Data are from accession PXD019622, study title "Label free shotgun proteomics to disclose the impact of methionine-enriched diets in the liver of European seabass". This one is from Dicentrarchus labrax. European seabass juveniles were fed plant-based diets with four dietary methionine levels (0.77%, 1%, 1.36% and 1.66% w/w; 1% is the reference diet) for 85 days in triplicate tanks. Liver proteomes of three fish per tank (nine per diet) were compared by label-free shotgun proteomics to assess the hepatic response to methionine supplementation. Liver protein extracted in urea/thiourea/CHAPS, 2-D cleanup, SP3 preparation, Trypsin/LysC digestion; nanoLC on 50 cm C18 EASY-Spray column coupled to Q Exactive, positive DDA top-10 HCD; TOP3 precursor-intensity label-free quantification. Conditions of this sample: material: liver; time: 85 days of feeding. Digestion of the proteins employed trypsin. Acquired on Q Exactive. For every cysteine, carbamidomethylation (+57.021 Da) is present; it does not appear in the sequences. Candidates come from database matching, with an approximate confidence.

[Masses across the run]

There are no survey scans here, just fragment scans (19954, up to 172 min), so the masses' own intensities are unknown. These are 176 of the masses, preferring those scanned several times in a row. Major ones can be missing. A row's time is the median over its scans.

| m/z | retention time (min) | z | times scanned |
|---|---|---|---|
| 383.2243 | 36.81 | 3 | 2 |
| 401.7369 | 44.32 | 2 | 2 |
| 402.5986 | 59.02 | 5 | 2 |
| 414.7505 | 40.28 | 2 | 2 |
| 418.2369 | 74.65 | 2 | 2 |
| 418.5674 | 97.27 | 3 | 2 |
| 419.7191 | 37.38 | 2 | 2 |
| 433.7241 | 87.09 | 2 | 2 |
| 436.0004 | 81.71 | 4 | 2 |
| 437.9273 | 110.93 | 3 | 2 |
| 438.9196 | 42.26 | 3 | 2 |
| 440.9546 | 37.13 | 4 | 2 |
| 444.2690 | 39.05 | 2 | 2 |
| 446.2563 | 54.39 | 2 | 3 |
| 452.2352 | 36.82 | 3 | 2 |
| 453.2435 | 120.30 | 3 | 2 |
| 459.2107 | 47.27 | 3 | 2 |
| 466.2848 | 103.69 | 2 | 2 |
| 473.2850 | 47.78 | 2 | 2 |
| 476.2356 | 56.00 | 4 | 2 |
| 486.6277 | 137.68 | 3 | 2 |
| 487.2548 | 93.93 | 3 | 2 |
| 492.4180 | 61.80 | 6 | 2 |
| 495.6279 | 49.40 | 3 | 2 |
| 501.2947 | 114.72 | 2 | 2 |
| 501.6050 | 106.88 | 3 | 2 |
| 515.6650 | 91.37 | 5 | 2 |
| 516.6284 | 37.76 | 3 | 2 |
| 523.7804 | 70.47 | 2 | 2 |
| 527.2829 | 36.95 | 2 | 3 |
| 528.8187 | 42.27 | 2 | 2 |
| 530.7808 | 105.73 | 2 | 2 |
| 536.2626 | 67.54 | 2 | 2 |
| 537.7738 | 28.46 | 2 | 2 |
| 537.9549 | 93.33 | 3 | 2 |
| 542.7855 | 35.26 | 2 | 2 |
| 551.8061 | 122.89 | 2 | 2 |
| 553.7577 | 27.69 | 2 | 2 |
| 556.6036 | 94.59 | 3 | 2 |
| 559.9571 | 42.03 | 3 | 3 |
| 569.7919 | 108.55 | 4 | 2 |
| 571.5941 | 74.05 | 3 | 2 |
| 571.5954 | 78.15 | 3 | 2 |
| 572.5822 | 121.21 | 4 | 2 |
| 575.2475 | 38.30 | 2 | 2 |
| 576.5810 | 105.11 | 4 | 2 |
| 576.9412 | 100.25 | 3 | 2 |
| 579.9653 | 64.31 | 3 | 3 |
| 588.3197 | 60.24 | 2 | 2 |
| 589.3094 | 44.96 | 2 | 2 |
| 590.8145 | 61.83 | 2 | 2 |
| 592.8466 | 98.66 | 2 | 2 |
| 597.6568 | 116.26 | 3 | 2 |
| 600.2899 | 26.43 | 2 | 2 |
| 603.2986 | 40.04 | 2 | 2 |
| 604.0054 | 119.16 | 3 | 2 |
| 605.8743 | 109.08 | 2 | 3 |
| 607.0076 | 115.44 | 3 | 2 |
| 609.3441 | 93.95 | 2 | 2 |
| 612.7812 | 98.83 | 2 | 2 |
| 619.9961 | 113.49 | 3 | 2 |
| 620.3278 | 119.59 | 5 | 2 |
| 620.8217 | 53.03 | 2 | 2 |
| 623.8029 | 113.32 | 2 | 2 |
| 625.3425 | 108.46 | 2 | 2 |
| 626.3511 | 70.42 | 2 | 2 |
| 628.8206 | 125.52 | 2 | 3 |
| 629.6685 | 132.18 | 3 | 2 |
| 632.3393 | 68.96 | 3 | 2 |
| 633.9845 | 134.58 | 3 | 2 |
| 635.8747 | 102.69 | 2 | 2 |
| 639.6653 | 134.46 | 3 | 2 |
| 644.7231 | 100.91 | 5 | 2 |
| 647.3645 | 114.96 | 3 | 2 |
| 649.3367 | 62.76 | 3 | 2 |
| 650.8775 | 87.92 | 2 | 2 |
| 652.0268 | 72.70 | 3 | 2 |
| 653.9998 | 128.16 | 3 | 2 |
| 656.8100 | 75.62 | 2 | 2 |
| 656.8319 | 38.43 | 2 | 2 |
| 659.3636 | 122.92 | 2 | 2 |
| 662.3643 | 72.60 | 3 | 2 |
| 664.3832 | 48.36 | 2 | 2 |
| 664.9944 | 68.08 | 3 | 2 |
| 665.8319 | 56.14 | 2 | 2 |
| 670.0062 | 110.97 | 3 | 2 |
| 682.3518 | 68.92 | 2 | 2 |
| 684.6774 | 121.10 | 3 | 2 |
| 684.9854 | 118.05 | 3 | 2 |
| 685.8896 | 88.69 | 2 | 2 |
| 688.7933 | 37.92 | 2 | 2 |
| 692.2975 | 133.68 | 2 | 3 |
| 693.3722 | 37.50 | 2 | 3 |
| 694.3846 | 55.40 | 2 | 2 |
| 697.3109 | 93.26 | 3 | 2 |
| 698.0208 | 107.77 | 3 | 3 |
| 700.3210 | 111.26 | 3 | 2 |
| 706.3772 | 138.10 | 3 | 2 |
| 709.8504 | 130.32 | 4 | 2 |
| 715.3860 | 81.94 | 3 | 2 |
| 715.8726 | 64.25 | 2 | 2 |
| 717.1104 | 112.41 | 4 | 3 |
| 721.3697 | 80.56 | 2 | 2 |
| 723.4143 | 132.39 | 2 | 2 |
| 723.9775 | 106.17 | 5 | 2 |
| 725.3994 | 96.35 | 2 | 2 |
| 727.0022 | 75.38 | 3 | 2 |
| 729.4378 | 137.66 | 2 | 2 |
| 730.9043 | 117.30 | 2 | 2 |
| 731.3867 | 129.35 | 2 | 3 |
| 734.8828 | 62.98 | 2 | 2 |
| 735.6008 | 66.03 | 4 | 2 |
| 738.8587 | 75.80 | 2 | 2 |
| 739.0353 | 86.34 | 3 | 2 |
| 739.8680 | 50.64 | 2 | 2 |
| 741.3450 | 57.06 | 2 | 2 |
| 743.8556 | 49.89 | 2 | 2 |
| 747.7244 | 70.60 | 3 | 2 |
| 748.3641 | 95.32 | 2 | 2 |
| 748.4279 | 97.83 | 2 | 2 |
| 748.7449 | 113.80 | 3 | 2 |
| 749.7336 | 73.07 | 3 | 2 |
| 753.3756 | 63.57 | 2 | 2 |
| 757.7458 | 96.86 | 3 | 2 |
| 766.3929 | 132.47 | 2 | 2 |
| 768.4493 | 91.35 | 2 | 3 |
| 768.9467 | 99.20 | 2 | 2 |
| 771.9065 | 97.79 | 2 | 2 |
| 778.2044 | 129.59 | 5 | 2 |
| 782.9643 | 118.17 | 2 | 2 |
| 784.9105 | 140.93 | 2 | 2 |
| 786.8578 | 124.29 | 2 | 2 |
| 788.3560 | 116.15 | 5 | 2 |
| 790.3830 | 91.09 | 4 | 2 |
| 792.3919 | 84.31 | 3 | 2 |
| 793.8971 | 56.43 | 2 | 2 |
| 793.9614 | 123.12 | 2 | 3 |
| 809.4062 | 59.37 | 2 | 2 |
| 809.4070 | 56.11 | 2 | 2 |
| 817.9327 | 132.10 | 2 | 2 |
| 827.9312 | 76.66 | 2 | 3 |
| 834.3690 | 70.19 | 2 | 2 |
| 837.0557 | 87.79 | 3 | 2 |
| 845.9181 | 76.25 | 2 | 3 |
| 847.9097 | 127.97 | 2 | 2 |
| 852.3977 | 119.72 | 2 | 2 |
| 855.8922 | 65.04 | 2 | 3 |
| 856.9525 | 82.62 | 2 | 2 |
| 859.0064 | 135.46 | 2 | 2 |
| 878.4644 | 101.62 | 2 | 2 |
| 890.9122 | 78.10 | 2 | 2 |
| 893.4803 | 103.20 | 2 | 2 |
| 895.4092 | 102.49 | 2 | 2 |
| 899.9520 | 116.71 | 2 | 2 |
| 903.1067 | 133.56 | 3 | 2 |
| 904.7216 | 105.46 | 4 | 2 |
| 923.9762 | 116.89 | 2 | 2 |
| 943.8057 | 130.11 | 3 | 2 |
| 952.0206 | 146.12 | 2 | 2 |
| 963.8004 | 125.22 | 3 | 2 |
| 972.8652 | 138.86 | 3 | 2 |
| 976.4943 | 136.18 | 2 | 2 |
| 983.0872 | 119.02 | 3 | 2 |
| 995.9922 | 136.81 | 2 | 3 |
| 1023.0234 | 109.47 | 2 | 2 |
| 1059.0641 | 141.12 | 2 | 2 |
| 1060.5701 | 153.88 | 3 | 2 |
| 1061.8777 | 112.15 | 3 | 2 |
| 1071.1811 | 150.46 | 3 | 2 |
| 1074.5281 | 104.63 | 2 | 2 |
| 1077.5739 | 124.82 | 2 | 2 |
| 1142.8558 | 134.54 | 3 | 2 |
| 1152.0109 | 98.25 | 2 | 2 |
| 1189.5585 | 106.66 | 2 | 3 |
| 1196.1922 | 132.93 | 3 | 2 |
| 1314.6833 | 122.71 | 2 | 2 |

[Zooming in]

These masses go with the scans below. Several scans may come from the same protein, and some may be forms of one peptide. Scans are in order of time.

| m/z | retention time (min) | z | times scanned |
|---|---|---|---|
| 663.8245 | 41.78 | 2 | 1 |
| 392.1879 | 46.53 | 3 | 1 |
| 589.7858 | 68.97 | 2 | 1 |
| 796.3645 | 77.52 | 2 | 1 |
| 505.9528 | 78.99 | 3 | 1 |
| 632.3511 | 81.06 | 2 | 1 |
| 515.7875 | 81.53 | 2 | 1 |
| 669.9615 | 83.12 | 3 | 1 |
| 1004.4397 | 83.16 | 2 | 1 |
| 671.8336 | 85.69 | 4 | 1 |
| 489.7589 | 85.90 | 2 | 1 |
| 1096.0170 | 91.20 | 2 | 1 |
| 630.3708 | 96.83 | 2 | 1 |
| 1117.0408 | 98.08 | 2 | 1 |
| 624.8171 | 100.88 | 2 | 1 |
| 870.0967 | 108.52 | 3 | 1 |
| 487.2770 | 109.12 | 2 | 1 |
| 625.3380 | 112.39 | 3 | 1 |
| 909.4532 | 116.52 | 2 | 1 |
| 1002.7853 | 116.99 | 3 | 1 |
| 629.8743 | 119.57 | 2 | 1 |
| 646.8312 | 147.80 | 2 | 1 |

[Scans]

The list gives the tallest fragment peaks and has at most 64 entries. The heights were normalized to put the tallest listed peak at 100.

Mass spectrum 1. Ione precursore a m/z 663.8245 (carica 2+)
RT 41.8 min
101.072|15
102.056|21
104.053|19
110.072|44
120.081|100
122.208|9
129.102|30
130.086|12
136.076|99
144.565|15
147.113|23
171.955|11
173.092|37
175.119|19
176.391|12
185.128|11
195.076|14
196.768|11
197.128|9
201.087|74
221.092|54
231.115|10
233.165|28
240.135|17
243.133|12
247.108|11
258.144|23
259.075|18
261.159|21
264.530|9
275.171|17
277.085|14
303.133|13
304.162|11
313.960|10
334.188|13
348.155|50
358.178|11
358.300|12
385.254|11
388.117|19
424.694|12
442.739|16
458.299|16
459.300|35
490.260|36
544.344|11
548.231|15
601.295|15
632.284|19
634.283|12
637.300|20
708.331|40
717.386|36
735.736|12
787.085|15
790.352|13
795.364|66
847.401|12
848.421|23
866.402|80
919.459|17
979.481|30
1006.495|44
ID: AEFLASACTTQK
Conf.: 0.99
From: Gamma-glutamylaminecyclotransferase (LOC127378561, A0A8P4KBY4)
Fragment ions:
mz,ion
147.11,y1
275.17,y2
637.30,y5
708.33,y6
795.36,y7
866.40,y8
979.48,y9
201.09,b2
348.16,b3
129.10,y1-H2O
130.09,y1-NH3
258.14,y2-NH3
601.30,b6-H2O
173.09,a2
101.07,imm(Q)
102.06,imm(E)
120.08,imm(F)

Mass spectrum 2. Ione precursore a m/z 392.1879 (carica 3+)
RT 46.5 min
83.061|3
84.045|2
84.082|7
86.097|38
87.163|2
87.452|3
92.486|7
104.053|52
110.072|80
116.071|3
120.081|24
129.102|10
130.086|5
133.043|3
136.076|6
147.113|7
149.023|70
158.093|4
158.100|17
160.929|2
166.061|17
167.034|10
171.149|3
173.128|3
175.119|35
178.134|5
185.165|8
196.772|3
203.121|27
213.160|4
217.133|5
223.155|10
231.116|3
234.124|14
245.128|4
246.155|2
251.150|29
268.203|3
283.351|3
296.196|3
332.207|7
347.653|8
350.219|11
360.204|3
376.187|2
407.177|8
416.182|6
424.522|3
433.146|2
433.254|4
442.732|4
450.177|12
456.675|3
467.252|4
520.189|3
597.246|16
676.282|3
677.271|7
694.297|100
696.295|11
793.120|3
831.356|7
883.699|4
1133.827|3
ID: MVLHPFCDR
Conf.: 0.99
From: Valine--tRNA ligase (A0A8P4G0H1)
Fragment ions:
mz,ion
175.12,y1
450.18,y3
597.25,y4
694.30,y5
347.65,y5++
831.36,y6
416.18,y6++
231.12,b2
158.09,y1-NH3
433.15,y3-NH3
676.28,y5-H2O
677.27,y5-NH3
407.18,y6-H2O++
203.12,a2
185.17,internal VL-CO
213.16,internal VL
217.13,internal PF-CO
223.16,internal LH-CO
245.13,internal PF
251.15,internal LH
350.22,internal VLH
520.19,internal PFCD
86.10,imm(L/I)
104.05,imm(M)
110.07,imm(H)
120.08,imm(F)
133.04,imm(C(cam))

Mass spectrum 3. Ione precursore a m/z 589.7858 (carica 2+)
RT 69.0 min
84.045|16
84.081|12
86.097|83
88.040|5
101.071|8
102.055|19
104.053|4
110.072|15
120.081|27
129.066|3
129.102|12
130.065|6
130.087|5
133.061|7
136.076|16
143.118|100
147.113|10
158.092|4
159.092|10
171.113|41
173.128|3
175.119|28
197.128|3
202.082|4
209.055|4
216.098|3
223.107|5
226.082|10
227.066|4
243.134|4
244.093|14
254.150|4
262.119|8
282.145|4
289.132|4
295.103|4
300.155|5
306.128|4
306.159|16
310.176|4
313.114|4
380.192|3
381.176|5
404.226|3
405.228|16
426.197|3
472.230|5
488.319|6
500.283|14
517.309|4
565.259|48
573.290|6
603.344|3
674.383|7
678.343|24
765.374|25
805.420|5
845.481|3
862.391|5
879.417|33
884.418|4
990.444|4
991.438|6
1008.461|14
ID: GIENSLSESSR
Conf.: 0.75
Fragment ions:
mz,ion
175.12,y1
565.26,y5
678.34,y6
765.37,y7
879.42,y8
1008.46,y9
171.11,b2
300.16,b3
158.09,y1-NH3
862.39,y8-NH3
990.44,y9-H2O
991.44,y9-NH3
282.15,b3-H2O
143.12,a2
202.08,internal NS
216.10,internal EN-CO
226.08,internal EN-H2O
243.13,internal IE
244.09,internal EN
84.05,imm(E-H2O)
86.10,imm(L/I)
102.06,imm(E)

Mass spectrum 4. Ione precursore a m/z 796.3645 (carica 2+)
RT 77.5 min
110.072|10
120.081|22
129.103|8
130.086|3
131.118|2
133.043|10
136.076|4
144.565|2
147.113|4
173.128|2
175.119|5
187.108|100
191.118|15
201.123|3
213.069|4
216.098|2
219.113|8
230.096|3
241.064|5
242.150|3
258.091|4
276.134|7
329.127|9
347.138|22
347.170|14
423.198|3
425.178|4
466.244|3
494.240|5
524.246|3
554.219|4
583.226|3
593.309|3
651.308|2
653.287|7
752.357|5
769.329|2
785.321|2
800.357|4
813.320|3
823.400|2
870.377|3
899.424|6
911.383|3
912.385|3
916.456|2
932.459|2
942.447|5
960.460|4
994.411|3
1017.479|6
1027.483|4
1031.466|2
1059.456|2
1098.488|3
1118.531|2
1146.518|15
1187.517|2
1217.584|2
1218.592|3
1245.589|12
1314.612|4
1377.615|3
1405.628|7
ID: AFQFVETHGEVCPA
Conf.: 0.99
From: Thioredoxin-dependent peroxide reductase, mitochondrial (A0A8C4GLM6)
Fragment ions:
mz,ion
187.11,y2
347.14,y3
769.33,y7
870.38,y8
1098.49,y10
219.11,b2
347.17,b3
494.24,b4
593.31,b5
823.40,b7
960.46,b8
1017.48,b9
1146.52,b10
1245.59,b11
1405.63,b12
329.13,y3-H2O
942.45,b8-H2O
191.12,a2
466.24,a4
932.46,a8
1118.53,a10
230.10,internal CP-CO
258.09,internal CP
276.13,internal FQ
423.20,internal HGEV
425.18,internal ETHG
110.07,imm(H)
120.08,imm(F)
133.04,imm(C(cam))

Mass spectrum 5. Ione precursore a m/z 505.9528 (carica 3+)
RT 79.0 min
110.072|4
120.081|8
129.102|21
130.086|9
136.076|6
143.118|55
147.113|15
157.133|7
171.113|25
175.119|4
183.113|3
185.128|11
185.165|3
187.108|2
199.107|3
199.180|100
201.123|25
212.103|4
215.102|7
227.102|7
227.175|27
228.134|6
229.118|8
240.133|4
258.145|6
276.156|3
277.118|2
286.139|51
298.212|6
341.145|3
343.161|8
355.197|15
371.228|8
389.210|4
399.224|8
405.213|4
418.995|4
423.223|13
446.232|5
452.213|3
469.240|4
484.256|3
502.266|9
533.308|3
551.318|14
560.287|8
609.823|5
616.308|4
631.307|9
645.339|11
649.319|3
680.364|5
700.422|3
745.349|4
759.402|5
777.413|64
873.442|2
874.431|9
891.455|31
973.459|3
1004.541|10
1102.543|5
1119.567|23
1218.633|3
ID: IIAVDINPEKFEK
Conf.: 0.99
From: Enoyl reductase (ER) domain-containing protein (LOC127357745, A0A8P4K828)
Fragment ions:
mz,ion
147.11,y1
276.16,y2
423.22,y3
551.32,y4
680.36,y5
777.41,y6
389.21,y6++
891.46,y7
446.23,y7++
1004.54,y8
1119.57,y9
560.29,y9++
1218.63,y10
609.82,y10++
645.34,y11++
227.18,b2
298.21,b3
129.10,y1-H2O
130.09,y1-NH3
258.15,y2-H2O
405.21,y3-H2O
533.31,y4-H2O
759.40,y6-H2O
873.44,y7-H2O
874.43,y7-NH3
1102.54,y9-NH3
199.18,a2
143.12,internal AV-CO
157.13,internal IA-CO
171.11,internal AV
185.13,internal IA
187.11,internal VD-CO
199.11,internal PE-CO
201.12,internal DI-CO
212.10,internal NP
215.10,internal VD
227.10,internal PE
228.13,internal IN
229.12,internal DI
277.12,internal FE
286.14,internal AVD
341.15,internal NPE
343.16,internal DIN
355.20,internal PEK
399.22,internal IAVD
469.24,internal NPEK
502.27,internal PEKF
631.31,internal PEKFE
120.08,imm(F)

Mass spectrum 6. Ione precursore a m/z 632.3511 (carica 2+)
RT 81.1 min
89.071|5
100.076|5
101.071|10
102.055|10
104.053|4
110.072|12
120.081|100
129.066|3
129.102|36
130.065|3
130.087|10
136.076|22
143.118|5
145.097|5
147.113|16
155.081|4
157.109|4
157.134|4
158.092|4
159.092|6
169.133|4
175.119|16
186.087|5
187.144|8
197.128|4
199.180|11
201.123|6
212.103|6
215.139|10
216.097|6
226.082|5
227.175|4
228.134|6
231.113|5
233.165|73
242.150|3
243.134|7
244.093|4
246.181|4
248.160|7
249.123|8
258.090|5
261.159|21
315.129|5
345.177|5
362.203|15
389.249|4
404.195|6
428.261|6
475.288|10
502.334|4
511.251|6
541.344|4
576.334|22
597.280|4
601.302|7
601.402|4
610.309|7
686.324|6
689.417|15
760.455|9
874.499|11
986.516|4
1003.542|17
ID: FLENALTINTK
Conf.: 0.99
From: Clustered mitochondria protein homolog (cluha, A0A8C4E7M5)
Fragment ions:
mz,ion
147.11,y1
248.16,y2
362.20,y3
475.29,y4
576.33,y5
689.42,y6
760.46,y7
874.50,y8
1003.54,y9
261.16,b2
129.10,y1-H2O
130.09,y1-NH3
345.18,y3-NH3
986.52,y9-NH3
233.17,a2
158.09,internal NA-CO
186.09,internal NA
187.14,internal LT-CO
197.13,internal LT-H2O
215.14,internal LT
216.10,internal NT
226.08,internal EN-H2O
228.13,internal IN
243.13,internal LE
244.09,internal EN
315.13,internal ENA
102.06,imm(E)
120.08,imm(F)

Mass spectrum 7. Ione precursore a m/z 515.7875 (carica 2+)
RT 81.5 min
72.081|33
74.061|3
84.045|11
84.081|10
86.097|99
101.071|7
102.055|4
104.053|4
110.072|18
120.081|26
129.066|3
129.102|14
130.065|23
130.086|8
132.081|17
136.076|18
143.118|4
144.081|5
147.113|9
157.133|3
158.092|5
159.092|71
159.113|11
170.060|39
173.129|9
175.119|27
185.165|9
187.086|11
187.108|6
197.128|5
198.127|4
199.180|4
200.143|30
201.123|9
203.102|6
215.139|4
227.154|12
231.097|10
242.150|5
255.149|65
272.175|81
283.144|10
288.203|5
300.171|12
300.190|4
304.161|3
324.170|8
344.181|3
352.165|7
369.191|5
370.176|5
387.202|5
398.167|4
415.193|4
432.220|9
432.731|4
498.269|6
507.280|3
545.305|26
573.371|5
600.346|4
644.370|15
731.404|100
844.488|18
ID: WLSVLQER
Conf.: 0.99
From: Acetoacetyl-CoA synthetase (aacs, A0A8C4HZ94)
Fragment ions:
mz,ion
175.12,y1
304.16,y2
432.22,y3
545.31,y4
644.37,y5
731.40,y6
844.49,y7
300.17,b2
387.20,b3
158.09,y1-NH3
415.19,y3-NH3
369.19,b3-H2O
272.18,a2
159.11,internal SV-CO
173.13,internal LS-CO
187.11,internal SV
201.12,internal LS
242.15,internal LQ
300.19,internal LSV
72.08,imm(V)
84.05,imm(E-H2O)
86.10,imm(L/I)
101.07,imm(Q)
102.06,imm(E)
159.09,imm(W)

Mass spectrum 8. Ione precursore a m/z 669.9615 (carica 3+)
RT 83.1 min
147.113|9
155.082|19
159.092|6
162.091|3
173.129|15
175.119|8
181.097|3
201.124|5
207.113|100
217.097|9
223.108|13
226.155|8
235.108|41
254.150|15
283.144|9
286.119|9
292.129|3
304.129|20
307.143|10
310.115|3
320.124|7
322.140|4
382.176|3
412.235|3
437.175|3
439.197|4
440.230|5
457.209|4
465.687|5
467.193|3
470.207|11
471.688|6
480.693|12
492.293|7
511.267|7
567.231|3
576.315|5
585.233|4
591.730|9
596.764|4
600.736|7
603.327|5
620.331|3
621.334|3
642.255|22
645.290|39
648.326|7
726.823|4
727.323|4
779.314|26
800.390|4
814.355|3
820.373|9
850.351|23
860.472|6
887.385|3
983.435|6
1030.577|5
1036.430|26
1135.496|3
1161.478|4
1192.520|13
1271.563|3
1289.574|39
ID: AYFSSYPGVWAHGDYCK
Conf.: 0.99
From: Acetoacetyl-CoA synthetase (aacs, A0A8C4HZ94)
Fragment ions:
mz,ion
147.11,y1
307.14,y2
470.21,y3
585.23,y4
642.26,y5
779.31,y6
850.35,y7
1036.43,y8
1135.50,y9
1192.52,y10
596.76,y10++
1289.57,y11
645.29,y11++
726.82,y12++
887.39,y15++
235.11,b2
382.18,b3
1271.56,y11-H2O
217.10,b2-H2O
207.11,a2
155.08,internal PG
254.15,internal PGV
304.13,internal FSS-H2O
310.12,internal HGD
322.14,internal FSS
440.23,internal PGVW
511.27,internal PGVWA
648.33,internal PGVWAH
159.09,imm(W)
727.32,y12++ M+1

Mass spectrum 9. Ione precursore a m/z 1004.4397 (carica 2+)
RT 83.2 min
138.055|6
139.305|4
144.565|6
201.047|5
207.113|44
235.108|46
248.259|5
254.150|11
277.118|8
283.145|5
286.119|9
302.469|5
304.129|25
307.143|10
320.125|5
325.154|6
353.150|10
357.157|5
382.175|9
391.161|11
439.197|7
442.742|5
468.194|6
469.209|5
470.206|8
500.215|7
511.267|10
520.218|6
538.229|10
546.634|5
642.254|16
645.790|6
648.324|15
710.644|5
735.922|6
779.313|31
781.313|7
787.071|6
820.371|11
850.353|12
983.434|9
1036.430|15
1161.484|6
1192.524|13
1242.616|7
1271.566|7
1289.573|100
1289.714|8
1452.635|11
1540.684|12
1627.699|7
The same neutral mass as scan 8, at another charge and at about the same time. Shared peaks include scan 8's y2, y3, y5, y6, y7, y8, y10 and y11.
ID: AYFSSYPGVWAHGDYCK
Conf.: 0.99
From: Acetoacetyl-CoA synthetase (aacs, A0A8C4HZ94)
Fragment ions:
mz,ion
307.14,y2
470.21,y3
642.25,y5
779.31,y6
850.35,y7
1036.43,y8
1192.52,y10
1289.57,y11
1452.64,y12
235.11,b2
382.18,b3
469.21,b4
1271.57,y11-H2O
538.23,b5-H2O
207.11,a2
254.15,internal PGV
511.27,internal PGVWA
648.32,internal PGVWAH

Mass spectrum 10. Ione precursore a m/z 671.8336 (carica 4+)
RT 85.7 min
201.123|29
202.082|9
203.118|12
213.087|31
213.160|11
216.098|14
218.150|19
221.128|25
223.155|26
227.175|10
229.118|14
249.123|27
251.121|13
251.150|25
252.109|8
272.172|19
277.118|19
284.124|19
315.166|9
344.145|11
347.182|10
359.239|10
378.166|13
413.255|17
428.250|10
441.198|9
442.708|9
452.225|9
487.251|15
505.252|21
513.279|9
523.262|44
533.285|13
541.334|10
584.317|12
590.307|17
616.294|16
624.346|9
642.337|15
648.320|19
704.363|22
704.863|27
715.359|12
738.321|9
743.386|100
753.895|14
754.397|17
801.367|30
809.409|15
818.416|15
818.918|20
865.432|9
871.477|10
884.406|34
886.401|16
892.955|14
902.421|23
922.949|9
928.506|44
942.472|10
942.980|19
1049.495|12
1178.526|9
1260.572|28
ID: HINSAFMTFEVLDNHGKPCTLPR
Conf.: 0.99
From: Acyl-coenzyme A thioesterase 11 (acot11a, A0A8C4D5Q0)
Fragment ions:
mz,ion
272.17,y2
743.39,y6
871.48,y7
928.51,y8
533.29,y9++
590.31,y10++
704.36,y12++
753.90,y13++
818.42,y14++
942.47,y16++
251.15,b2
452.23,b4
523.26,b5
801.37,b7
902.42,b8
1049.50,b9
1178.53,b10
809.41,y14-H2O++
347.18,b3-H2O
505.25,b5-H2O
884.41,b8-H2O
442.71,b8-H2O++
1260.57,b11-NH3
223.16,a2
201.12,internal EV-CO
202.08,internal NS
213.16,internal VL
221.13,internal TF-CO
229.12,internal EV
249.12,internal TF
252.11,internal NH
277.12,internal FE
315.17,internal INS
378.17,internal TFE
704.86,y12++ M+1
754.40,y13++ M+1
818.92,y14++ M+1
942.98,y16++ M+1

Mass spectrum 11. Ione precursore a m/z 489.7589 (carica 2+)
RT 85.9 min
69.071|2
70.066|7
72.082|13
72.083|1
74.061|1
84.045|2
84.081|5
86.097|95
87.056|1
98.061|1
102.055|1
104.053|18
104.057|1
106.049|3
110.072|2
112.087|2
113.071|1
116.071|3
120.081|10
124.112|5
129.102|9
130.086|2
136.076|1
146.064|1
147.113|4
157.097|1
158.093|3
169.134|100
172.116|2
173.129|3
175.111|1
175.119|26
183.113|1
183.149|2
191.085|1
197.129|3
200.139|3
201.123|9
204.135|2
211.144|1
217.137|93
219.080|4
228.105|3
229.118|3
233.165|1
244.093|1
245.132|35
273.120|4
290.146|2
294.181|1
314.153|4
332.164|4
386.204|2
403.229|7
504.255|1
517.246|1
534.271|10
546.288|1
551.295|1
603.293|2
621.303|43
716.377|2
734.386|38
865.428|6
ID: LMISMLDR
Conf.: 0.99
From: EF-hand domain-containing protein (sri, A0A8P4G3D3)
Fragment ions:
mz,ion
175.12,y1
290.15,y2
403.23,y3
534.27,y4
621.30,y5
734.39,y6
865.43,y7
245.13,b2
158.09,y1-NH3
273.12,y2-NH3
386.20,y3-NH3
517.25,y4-NH3
603.29,y5-H2O
716.38,y6-H2O
217.14,a2
173.13,internal IS-CO
183.11,internal IS-H2O
191.09,internal SM-CO
201.12,internal IS
219.08,internal SM
229.12,internal LD
314.15,internal MIS-H2O
332.16,internal MIS
86.10,imm(L/I)
104.05,imm(M)
112.09,imm(R-NH3)

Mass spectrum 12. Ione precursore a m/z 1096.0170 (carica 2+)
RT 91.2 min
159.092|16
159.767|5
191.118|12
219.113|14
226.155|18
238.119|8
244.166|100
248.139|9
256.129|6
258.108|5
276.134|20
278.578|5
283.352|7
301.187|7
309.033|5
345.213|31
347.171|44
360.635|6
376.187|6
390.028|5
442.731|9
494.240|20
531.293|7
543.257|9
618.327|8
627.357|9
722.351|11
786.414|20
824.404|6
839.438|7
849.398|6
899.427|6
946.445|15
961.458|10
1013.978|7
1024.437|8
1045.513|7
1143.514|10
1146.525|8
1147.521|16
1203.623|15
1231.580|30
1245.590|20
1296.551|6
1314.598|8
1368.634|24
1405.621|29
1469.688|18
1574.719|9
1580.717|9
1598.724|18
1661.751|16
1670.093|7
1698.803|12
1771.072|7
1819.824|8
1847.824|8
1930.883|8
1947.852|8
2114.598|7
Compared with scan 4, the neutral mass is about 599.30 Da heavier. Shared peaks include that scan's b2, b3, b4, b10, b11 and b12. Moved by the same mass: that scan's y2 to 786.41 (y7 here), y3 to 946.45 (y8 here), y7 to 1368.63 (y12 here), y8 to 1469.69 (y13 here).
ID: AFQFVETHGEVCPASWTPK
Conf.: 0.99
From: Thioredoxin-dependent peroxide reductase, mitochondrial (A0A8C4GLM6)
Fragment ions:
mz,ion
244.17,y2
345.21,y3
531.29,y4
618.33,y5
786.41,y7
946.45,y8
1045.51,y9
1231.58,y11
1368.63,y12
1469.69,y13
1598.72,y14
849.40,y15++
219.11,b2
347.17,b3
494.24,b4
722.35,b6
1146.53,b10
1245.59,b11
1405.62,b12
226.16,y2-H2O
1580.72,y14-H2O
191.12,a2
238.12,internal PAS-H2O
248.14,internal FQ-CO
256.13,internal PAS
276.13,internal FQ
376.19,internal FVE
543.26,internal PASWT
159.09,imm(W)

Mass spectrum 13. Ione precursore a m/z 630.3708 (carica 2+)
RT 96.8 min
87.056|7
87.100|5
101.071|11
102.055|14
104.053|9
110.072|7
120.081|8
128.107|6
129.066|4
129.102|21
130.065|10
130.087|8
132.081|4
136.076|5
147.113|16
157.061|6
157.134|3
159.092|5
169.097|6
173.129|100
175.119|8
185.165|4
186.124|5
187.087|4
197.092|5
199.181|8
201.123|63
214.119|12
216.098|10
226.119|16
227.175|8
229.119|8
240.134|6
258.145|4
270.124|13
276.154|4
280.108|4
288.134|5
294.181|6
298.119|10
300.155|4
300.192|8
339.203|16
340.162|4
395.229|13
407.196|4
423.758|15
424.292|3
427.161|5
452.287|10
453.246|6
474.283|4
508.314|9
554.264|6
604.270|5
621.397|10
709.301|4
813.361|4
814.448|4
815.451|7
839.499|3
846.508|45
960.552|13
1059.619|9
ID: SIVNPQLITFK
Conf.: 0.99
From: palmitoyl-protein hydrolase (A0A8C4GV33)
Fragment ions:
mz,ion
147.11,y1
294.18,y2
395.23,y3
508.31,y4
621.40,y5
846.51,y7
423.76,y7++
960.55,y8
1059.62,y9
201.12,b2
300.19,b3
129.10,y1-H2O
130.09,y1-NH3
173.13,a2
186.12,internal VN-CO
199.18,internal LI-CO
214.12,internal VN
226.12,internal PQ
227.18,internal LI
339.20,internal PQL
340.16,internal NPQ
452.29,internal PQLI
453.25,internal NPQL
87.06,imm(N)
101.07,imm(Q)
120.08,imm(F)

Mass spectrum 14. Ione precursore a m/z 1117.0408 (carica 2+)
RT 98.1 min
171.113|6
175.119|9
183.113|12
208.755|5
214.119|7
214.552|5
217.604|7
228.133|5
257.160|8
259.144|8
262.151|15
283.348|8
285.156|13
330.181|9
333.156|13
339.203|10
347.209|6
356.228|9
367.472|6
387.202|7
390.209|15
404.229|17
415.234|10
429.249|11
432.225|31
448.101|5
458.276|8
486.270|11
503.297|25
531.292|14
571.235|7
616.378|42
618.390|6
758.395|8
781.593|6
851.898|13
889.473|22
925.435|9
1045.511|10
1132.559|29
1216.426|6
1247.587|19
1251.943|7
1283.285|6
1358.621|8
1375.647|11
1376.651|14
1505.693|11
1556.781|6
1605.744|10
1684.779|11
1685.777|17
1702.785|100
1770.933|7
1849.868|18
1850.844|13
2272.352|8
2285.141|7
ID: VGVGAFPTEQDNETGDLLQSR
Conf.: 0.99
From: Adenylosuccinate synthetase (adssl, A0A8C4I7Z0)
Fragment ions:
mz,ion
175.12,y1
262.15,y2
390.21,y3
503.30,y4
616.38,y5
889.47,y8
1132.56,y10
1247.59,y11
1375.65,y12
1605.74,y14
1702.79,y15
851.90,y15++
1849.87,y16
925.44,y16++
531.29,b6
486.27,y4-NH3
1358.62,y12-NH3
1684.78,y15-H2O
1685.78,y15-NH3
214.12,internal GVG
228.13,internal VGA
285.16,internal GVGA
571.24,internal PTEQD
1376.65,y12 M+1

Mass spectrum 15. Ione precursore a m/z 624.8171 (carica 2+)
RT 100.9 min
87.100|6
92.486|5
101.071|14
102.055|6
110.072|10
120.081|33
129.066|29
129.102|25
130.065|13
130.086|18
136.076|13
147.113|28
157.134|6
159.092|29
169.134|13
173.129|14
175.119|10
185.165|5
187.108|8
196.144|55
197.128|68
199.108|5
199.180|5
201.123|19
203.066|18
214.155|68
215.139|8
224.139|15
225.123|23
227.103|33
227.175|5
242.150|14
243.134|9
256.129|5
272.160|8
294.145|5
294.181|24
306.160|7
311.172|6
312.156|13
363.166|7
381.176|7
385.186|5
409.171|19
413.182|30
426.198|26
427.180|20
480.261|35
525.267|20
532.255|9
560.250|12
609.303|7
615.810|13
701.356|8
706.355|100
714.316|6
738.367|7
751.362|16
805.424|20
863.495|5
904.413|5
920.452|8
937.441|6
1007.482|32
ID: QISDVPEWFK
Conf.: 0.99
From: Acetoacetyl-CoA synthetase (aacs, A0A8C4HZ94)
Fragment ions:
mz,ion
147.11,y1
294.18,y2
480.26,y3
609.30,y4
706.36,y5
805.42,y6
920.45,y7
1007.48,y8
242.15,b2
129.10,y1-H2O
130.09,y1-NH3
224.14,b2-H2O
225.12,b2-NH3
311.17,b3-H2O
312.16,b3-NH3
426.20,b4-H2O
427.18,b4-NH3
525.27,b5-H2O
751.36,b7-H2O
937.44,b8-H2O
101.07,a1
214.16,a2
615.81,precursor-H2O++
169.13,internal VP-CO
173.13,internal IS-CO
197.13,internal VP
199.11,internal PE-CO
201.12,internal IS
203.07,internal SD
227.10,internal PE
413.18,internal PEW
560.25,internal PEWF
102.06,imm(E)
120.08,imm(F)
159.09,imm(W)

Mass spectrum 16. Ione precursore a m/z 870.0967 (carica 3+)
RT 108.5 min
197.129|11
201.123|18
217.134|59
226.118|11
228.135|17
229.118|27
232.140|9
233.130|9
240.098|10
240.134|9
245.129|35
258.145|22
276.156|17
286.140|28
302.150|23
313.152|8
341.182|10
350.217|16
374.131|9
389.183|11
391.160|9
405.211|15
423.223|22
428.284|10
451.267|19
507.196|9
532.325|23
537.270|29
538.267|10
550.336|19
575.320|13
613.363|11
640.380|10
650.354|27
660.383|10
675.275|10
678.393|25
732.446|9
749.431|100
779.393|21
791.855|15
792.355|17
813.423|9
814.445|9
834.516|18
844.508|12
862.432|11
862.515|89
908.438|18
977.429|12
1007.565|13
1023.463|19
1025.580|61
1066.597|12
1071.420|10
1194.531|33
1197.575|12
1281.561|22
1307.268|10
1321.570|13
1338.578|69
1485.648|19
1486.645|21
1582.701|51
ID: VLHTVQALYPFGSGNDEELNFEK with an M+1 precursor
Conf.: 0.99
From: Cytoplasmic protein (NCK1, E6ZIW9)
Fragment ions:
mz,ion
276.16,y2
423.22,y3
537.27,y4
650.35,y5
779.39,y6
908.44,y7
1023.46,y8
1194.53,y10
1281.56,y11
1338.58,y12
1485.65,y13
1582.70,y14
791.86,y14++
350.22,b3
451.27,b4
550.34,b5
678.39,b6
749.43,b7
862.52,b8
1025.58,b9
258.15,y2-H2O
405.21,y3-H2O
217.13,b4-H2O++
532.33,b5-H2O
660.38,b6-H2O
844.51,b8-H2O
1007.57,b9-H2O
834.52,a8
201.12,internal TV
228.14,internal VQ
245.13,internal PF
302.15,internal PFG
374.13,internal SGND
389.18,internal PFGS
391.16,internal NFE
792.36,y14++ M+1
1486.65,y13 M+1

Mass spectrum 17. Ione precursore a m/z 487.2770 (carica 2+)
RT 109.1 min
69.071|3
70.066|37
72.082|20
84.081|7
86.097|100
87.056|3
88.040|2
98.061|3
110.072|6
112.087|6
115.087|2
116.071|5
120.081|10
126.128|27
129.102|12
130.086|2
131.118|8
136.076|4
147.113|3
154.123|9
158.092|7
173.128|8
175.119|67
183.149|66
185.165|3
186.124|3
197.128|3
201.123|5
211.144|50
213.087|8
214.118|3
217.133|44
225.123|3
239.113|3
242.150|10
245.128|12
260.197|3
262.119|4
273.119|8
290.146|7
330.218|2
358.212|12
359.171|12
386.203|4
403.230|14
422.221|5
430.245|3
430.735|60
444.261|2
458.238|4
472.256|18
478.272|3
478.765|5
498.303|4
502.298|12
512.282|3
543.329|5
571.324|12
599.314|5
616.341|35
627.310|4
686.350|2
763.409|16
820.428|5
ID: unidentified

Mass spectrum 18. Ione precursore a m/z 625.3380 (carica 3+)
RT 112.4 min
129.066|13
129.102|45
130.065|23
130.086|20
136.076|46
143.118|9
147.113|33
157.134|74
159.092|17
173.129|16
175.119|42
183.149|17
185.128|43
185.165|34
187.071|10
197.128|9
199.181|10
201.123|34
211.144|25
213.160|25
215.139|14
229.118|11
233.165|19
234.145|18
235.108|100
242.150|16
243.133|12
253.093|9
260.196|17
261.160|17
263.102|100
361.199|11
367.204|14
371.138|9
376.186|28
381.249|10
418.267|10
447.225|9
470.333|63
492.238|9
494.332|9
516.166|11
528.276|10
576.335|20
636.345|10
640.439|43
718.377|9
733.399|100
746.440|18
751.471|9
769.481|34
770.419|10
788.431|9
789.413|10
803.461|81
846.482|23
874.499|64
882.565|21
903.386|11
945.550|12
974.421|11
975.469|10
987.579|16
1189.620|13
ID: VLTSGCDSTALEGLPLIK
Conf.: 0.90
From: Copper homeostasis protein cutC homolog (cutc, A0A8C4ERN6)
Fragment ions:
mz,ion
147.11,y1
260.20,y2
470.33,y4
640.44,y6
769.48,y7
882.57,y8
213.16,b2
129.10,y1-H2O
130.09,y1-NH3
751.47,y7-H2O
903.39,b9-H2O
974.42,b10-H2O
185.17,a2

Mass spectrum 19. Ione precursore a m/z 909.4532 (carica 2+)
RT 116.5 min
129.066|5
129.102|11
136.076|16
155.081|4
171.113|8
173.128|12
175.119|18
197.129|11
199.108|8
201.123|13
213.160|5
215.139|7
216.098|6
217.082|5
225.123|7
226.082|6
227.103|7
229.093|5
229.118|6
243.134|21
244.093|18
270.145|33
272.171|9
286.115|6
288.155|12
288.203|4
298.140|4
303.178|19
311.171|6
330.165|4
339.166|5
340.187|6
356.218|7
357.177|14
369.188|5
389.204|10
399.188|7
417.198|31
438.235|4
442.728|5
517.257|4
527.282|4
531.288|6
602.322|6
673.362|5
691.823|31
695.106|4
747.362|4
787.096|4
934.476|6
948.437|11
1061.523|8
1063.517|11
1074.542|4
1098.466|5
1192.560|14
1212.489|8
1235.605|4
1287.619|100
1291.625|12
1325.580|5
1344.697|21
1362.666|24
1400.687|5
ID: ENLVAVEENFAALDQR
Conf.: 0.99
From: Dynactin subunit 2 (DCTN2, E6ZF86)
Fragment ions:
mz,ion
175.12,y1
303.18,y2
531.29,y4
602.32,y5
673.36,y6
934.48,y8
1063.52,y9
1192.56,y10
1291.63,y11
1362.67,y12
244.09,b2
357.18,b3
527.28,b5
1287.62,b12
226.08,b2-H2O
339.17,b3-H2O
438.24,b4-H2O
216.10,a2
171.11,internal VA
201.12,internal VE-CO
213.16,internal LV
229.12,internal VE

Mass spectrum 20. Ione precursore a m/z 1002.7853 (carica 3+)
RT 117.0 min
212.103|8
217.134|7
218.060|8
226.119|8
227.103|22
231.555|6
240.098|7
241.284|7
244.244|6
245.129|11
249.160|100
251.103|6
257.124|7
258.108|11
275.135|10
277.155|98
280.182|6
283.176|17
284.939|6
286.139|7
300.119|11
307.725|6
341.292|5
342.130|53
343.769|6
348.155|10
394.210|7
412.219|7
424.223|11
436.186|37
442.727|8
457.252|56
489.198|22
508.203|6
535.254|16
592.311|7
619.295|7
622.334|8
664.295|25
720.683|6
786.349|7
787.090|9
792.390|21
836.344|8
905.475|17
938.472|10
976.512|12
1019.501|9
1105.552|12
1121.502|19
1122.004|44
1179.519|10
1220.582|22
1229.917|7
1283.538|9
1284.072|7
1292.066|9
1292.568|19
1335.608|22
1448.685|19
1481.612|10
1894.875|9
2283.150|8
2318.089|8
ID: YLFPEDPSYSNNMIDDEALKEVCEK
Conf.: 0.99
From: 5'-AMP-activated protein kinase catalytic subunit alpha-1 (prkaa1, A0A8C4I529)
Fragment ions:
mz,ion
436.19,y3
535.25,y4
664.30,y5
792.39,y6
905.48,y7
976.51,y8
1105.55,y9
1220.58,y10
1335.61,y11
1448.69,y12
1121.50,y19++
1292.07,y22++
277.16,b2
424.22,b3
1283.54,y22-NH3++
249.16,a2
217.13,internal FP-CO
227.10,internal PE
245.13,internal FP
251.10,internal SY
300.12,internal DPS
342.13,internal PED
348.16,internal PSY
489.20,internal FPED
1122.00,y19++ M+1
1292.57,y22++ M+1

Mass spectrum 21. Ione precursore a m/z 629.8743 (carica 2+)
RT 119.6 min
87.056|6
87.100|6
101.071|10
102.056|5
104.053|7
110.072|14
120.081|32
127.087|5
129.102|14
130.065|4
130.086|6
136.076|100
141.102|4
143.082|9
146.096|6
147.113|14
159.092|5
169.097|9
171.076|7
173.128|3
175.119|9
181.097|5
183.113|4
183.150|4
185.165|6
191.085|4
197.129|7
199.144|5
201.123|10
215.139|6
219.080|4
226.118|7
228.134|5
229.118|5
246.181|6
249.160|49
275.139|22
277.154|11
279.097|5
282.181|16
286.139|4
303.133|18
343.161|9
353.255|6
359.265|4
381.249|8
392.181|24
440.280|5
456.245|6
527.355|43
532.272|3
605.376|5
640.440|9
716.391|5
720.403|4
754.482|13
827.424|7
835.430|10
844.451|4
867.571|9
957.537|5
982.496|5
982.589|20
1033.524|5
ID: LYDLNLPALVK
Conf.: 0.99
From: Cytoplasmic protein (NCK1, E6ZIW9)
Fragment ions:
mz,ion
147.11,y1
246.18,y2
359.27,y3
527.36,y5
640.44,y6
754.48,y7
867.57,y8
982.59,y9
277.15,b2
392.18,b3
129.10,y1-H2O
130.09,y1-NH3
249.16,a2
141.10,internal PA-CO
169.10,internal PA
201.12,internal DL-CO
228.13,internal LN
229.12,internal DL
279.10,internal YD
282.18,internal LPA
343.16,internal DLN
381.25,internal PALV
456.25,internal DLNL
87.06,imm(N)
136.08,imm(Y)

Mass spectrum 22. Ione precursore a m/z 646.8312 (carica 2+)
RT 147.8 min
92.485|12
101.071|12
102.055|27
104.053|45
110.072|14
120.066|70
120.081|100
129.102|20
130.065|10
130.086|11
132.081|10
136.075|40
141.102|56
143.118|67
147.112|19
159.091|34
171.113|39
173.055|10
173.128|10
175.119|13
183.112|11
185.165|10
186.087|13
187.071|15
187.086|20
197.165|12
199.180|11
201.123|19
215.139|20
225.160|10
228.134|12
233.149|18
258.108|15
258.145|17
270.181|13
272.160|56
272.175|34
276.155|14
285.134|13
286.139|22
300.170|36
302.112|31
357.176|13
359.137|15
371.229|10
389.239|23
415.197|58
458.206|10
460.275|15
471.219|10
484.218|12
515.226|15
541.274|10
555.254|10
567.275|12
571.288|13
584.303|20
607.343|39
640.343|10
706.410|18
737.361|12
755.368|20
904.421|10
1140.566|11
ID: LWDLSASMVGLT
Conf.: 0.90
From: Uncharacterized protein (LOC127352819, A0A8C4EWM1)
Fragment ions:
mz,ion
120.07,y1
233.15,y2
389.24,y4
300.17,b2
415.20,b3
904.42,b8
102.06,y1-H2O
215.14,y2-H2O
272.16,y3-H2O
371.23,y4-H2O
755.37,b7-H2O
272.18,a2
270.18,internal VGL
104.05,imm(M)
159.09,imm(W)

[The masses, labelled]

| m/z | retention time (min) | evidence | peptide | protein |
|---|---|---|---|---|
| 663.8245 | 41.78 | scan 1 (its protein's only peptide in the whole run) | AEFLASACTTQK | Gamma-glutamylaminecyclotransferase (A0A8P4KBY4) (rests on one peptide) |
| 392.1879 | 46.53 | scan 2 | MVLHPFCDR | Valine--tRNA ligase (A0A8P4G0H1) |
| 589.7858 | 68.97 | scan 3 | GIENSLSESSR (uncertain) | - |
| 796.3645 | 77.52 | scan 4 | AFQFVETHGEVCPA | Thioredoxin-dependent peroxide reductase, mitochondrial (A0A8C4GLM6) |
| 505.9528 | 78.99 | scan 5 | IIAVDINPEKFEK | Enoyl reductase (ER) domain-containing protein (A0A8P4K828) |
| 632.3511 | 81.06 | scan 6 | FLENALTINTK | cluha |
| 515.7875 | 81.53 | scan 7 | WLSVLQER | aacs |
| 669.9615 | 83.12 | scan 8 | AYFSSYPGVWAHGDYCK | aacs |
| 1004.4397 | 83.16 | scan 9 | AYFSSYPGVWAHGDYCK | aacs |
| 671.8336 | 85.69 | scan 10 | HINSAFMTFEVLDNHGKPCTLPR | acot11a |
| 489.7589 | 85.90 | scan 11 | LMISMLDR | sri |
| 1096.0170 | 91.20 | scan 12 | AFQFVETHGEVCPASWTPK | Thioredoxin-dependent peroxide reductase, mitochondrial (A0A8C4GLM6) |
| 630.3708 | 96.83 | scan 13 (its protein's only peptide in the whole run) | SIVNPQLITFK | palmitoyl-protein hydrolase (A0A8C4GV33) (rests on one peptide) |
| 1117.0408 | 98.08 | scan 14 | VGVGAFPTEQDNETGDLLQSR | adssl |
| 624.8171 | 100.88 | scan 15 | QISDVPEWFK | aacs |
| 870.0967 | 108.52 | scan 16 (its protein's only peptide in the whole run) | VLHTVQALYPFGSGNDEELNFEK with an M+1 precursor | NCK1 (rests on one peptide) |
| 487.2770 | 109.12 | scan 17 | unlabelled | - |
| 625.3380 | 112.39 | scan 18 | VLTSGCDSTALEGLPLIK | cutc |
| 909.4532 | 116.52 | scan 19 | ENLVAVEENFAALDQR | DCTN2 |
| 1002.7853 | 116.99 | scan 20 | YLFPEDPSYSNNMIDDEALKEVCEK | prkaa1 |
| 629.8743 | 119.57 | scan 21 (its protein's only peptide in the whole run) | LYDLNLPALVK | NCK1 (rests on one peptide) |
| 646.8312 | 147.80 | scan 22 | LWDLSASMVGLT | Uncharacterized protein (A0A8C4EWM1) |

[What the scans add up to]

- Scans 4 and 12: 2 peptides of Thioredoxin-dependent peroxide reductase, mitochondrial (A0A8C4GLM6). These scans cover residues 206-224 of its 243 residues.
- Scans 7, 8, 9 and 15: 3 peptides of Acetoacetyl-CoA synthetase (aacs, A0A8C4HZ94). These scans cover residues 88-97, 388-395 and 514-530 of its 676 residues.
- Scans 16 and 21: 2 peptides of Cytoplasmic protein (NCK1, E6ZIW9). These scans cover residues 106-116 and 202-224 of its 393 residues.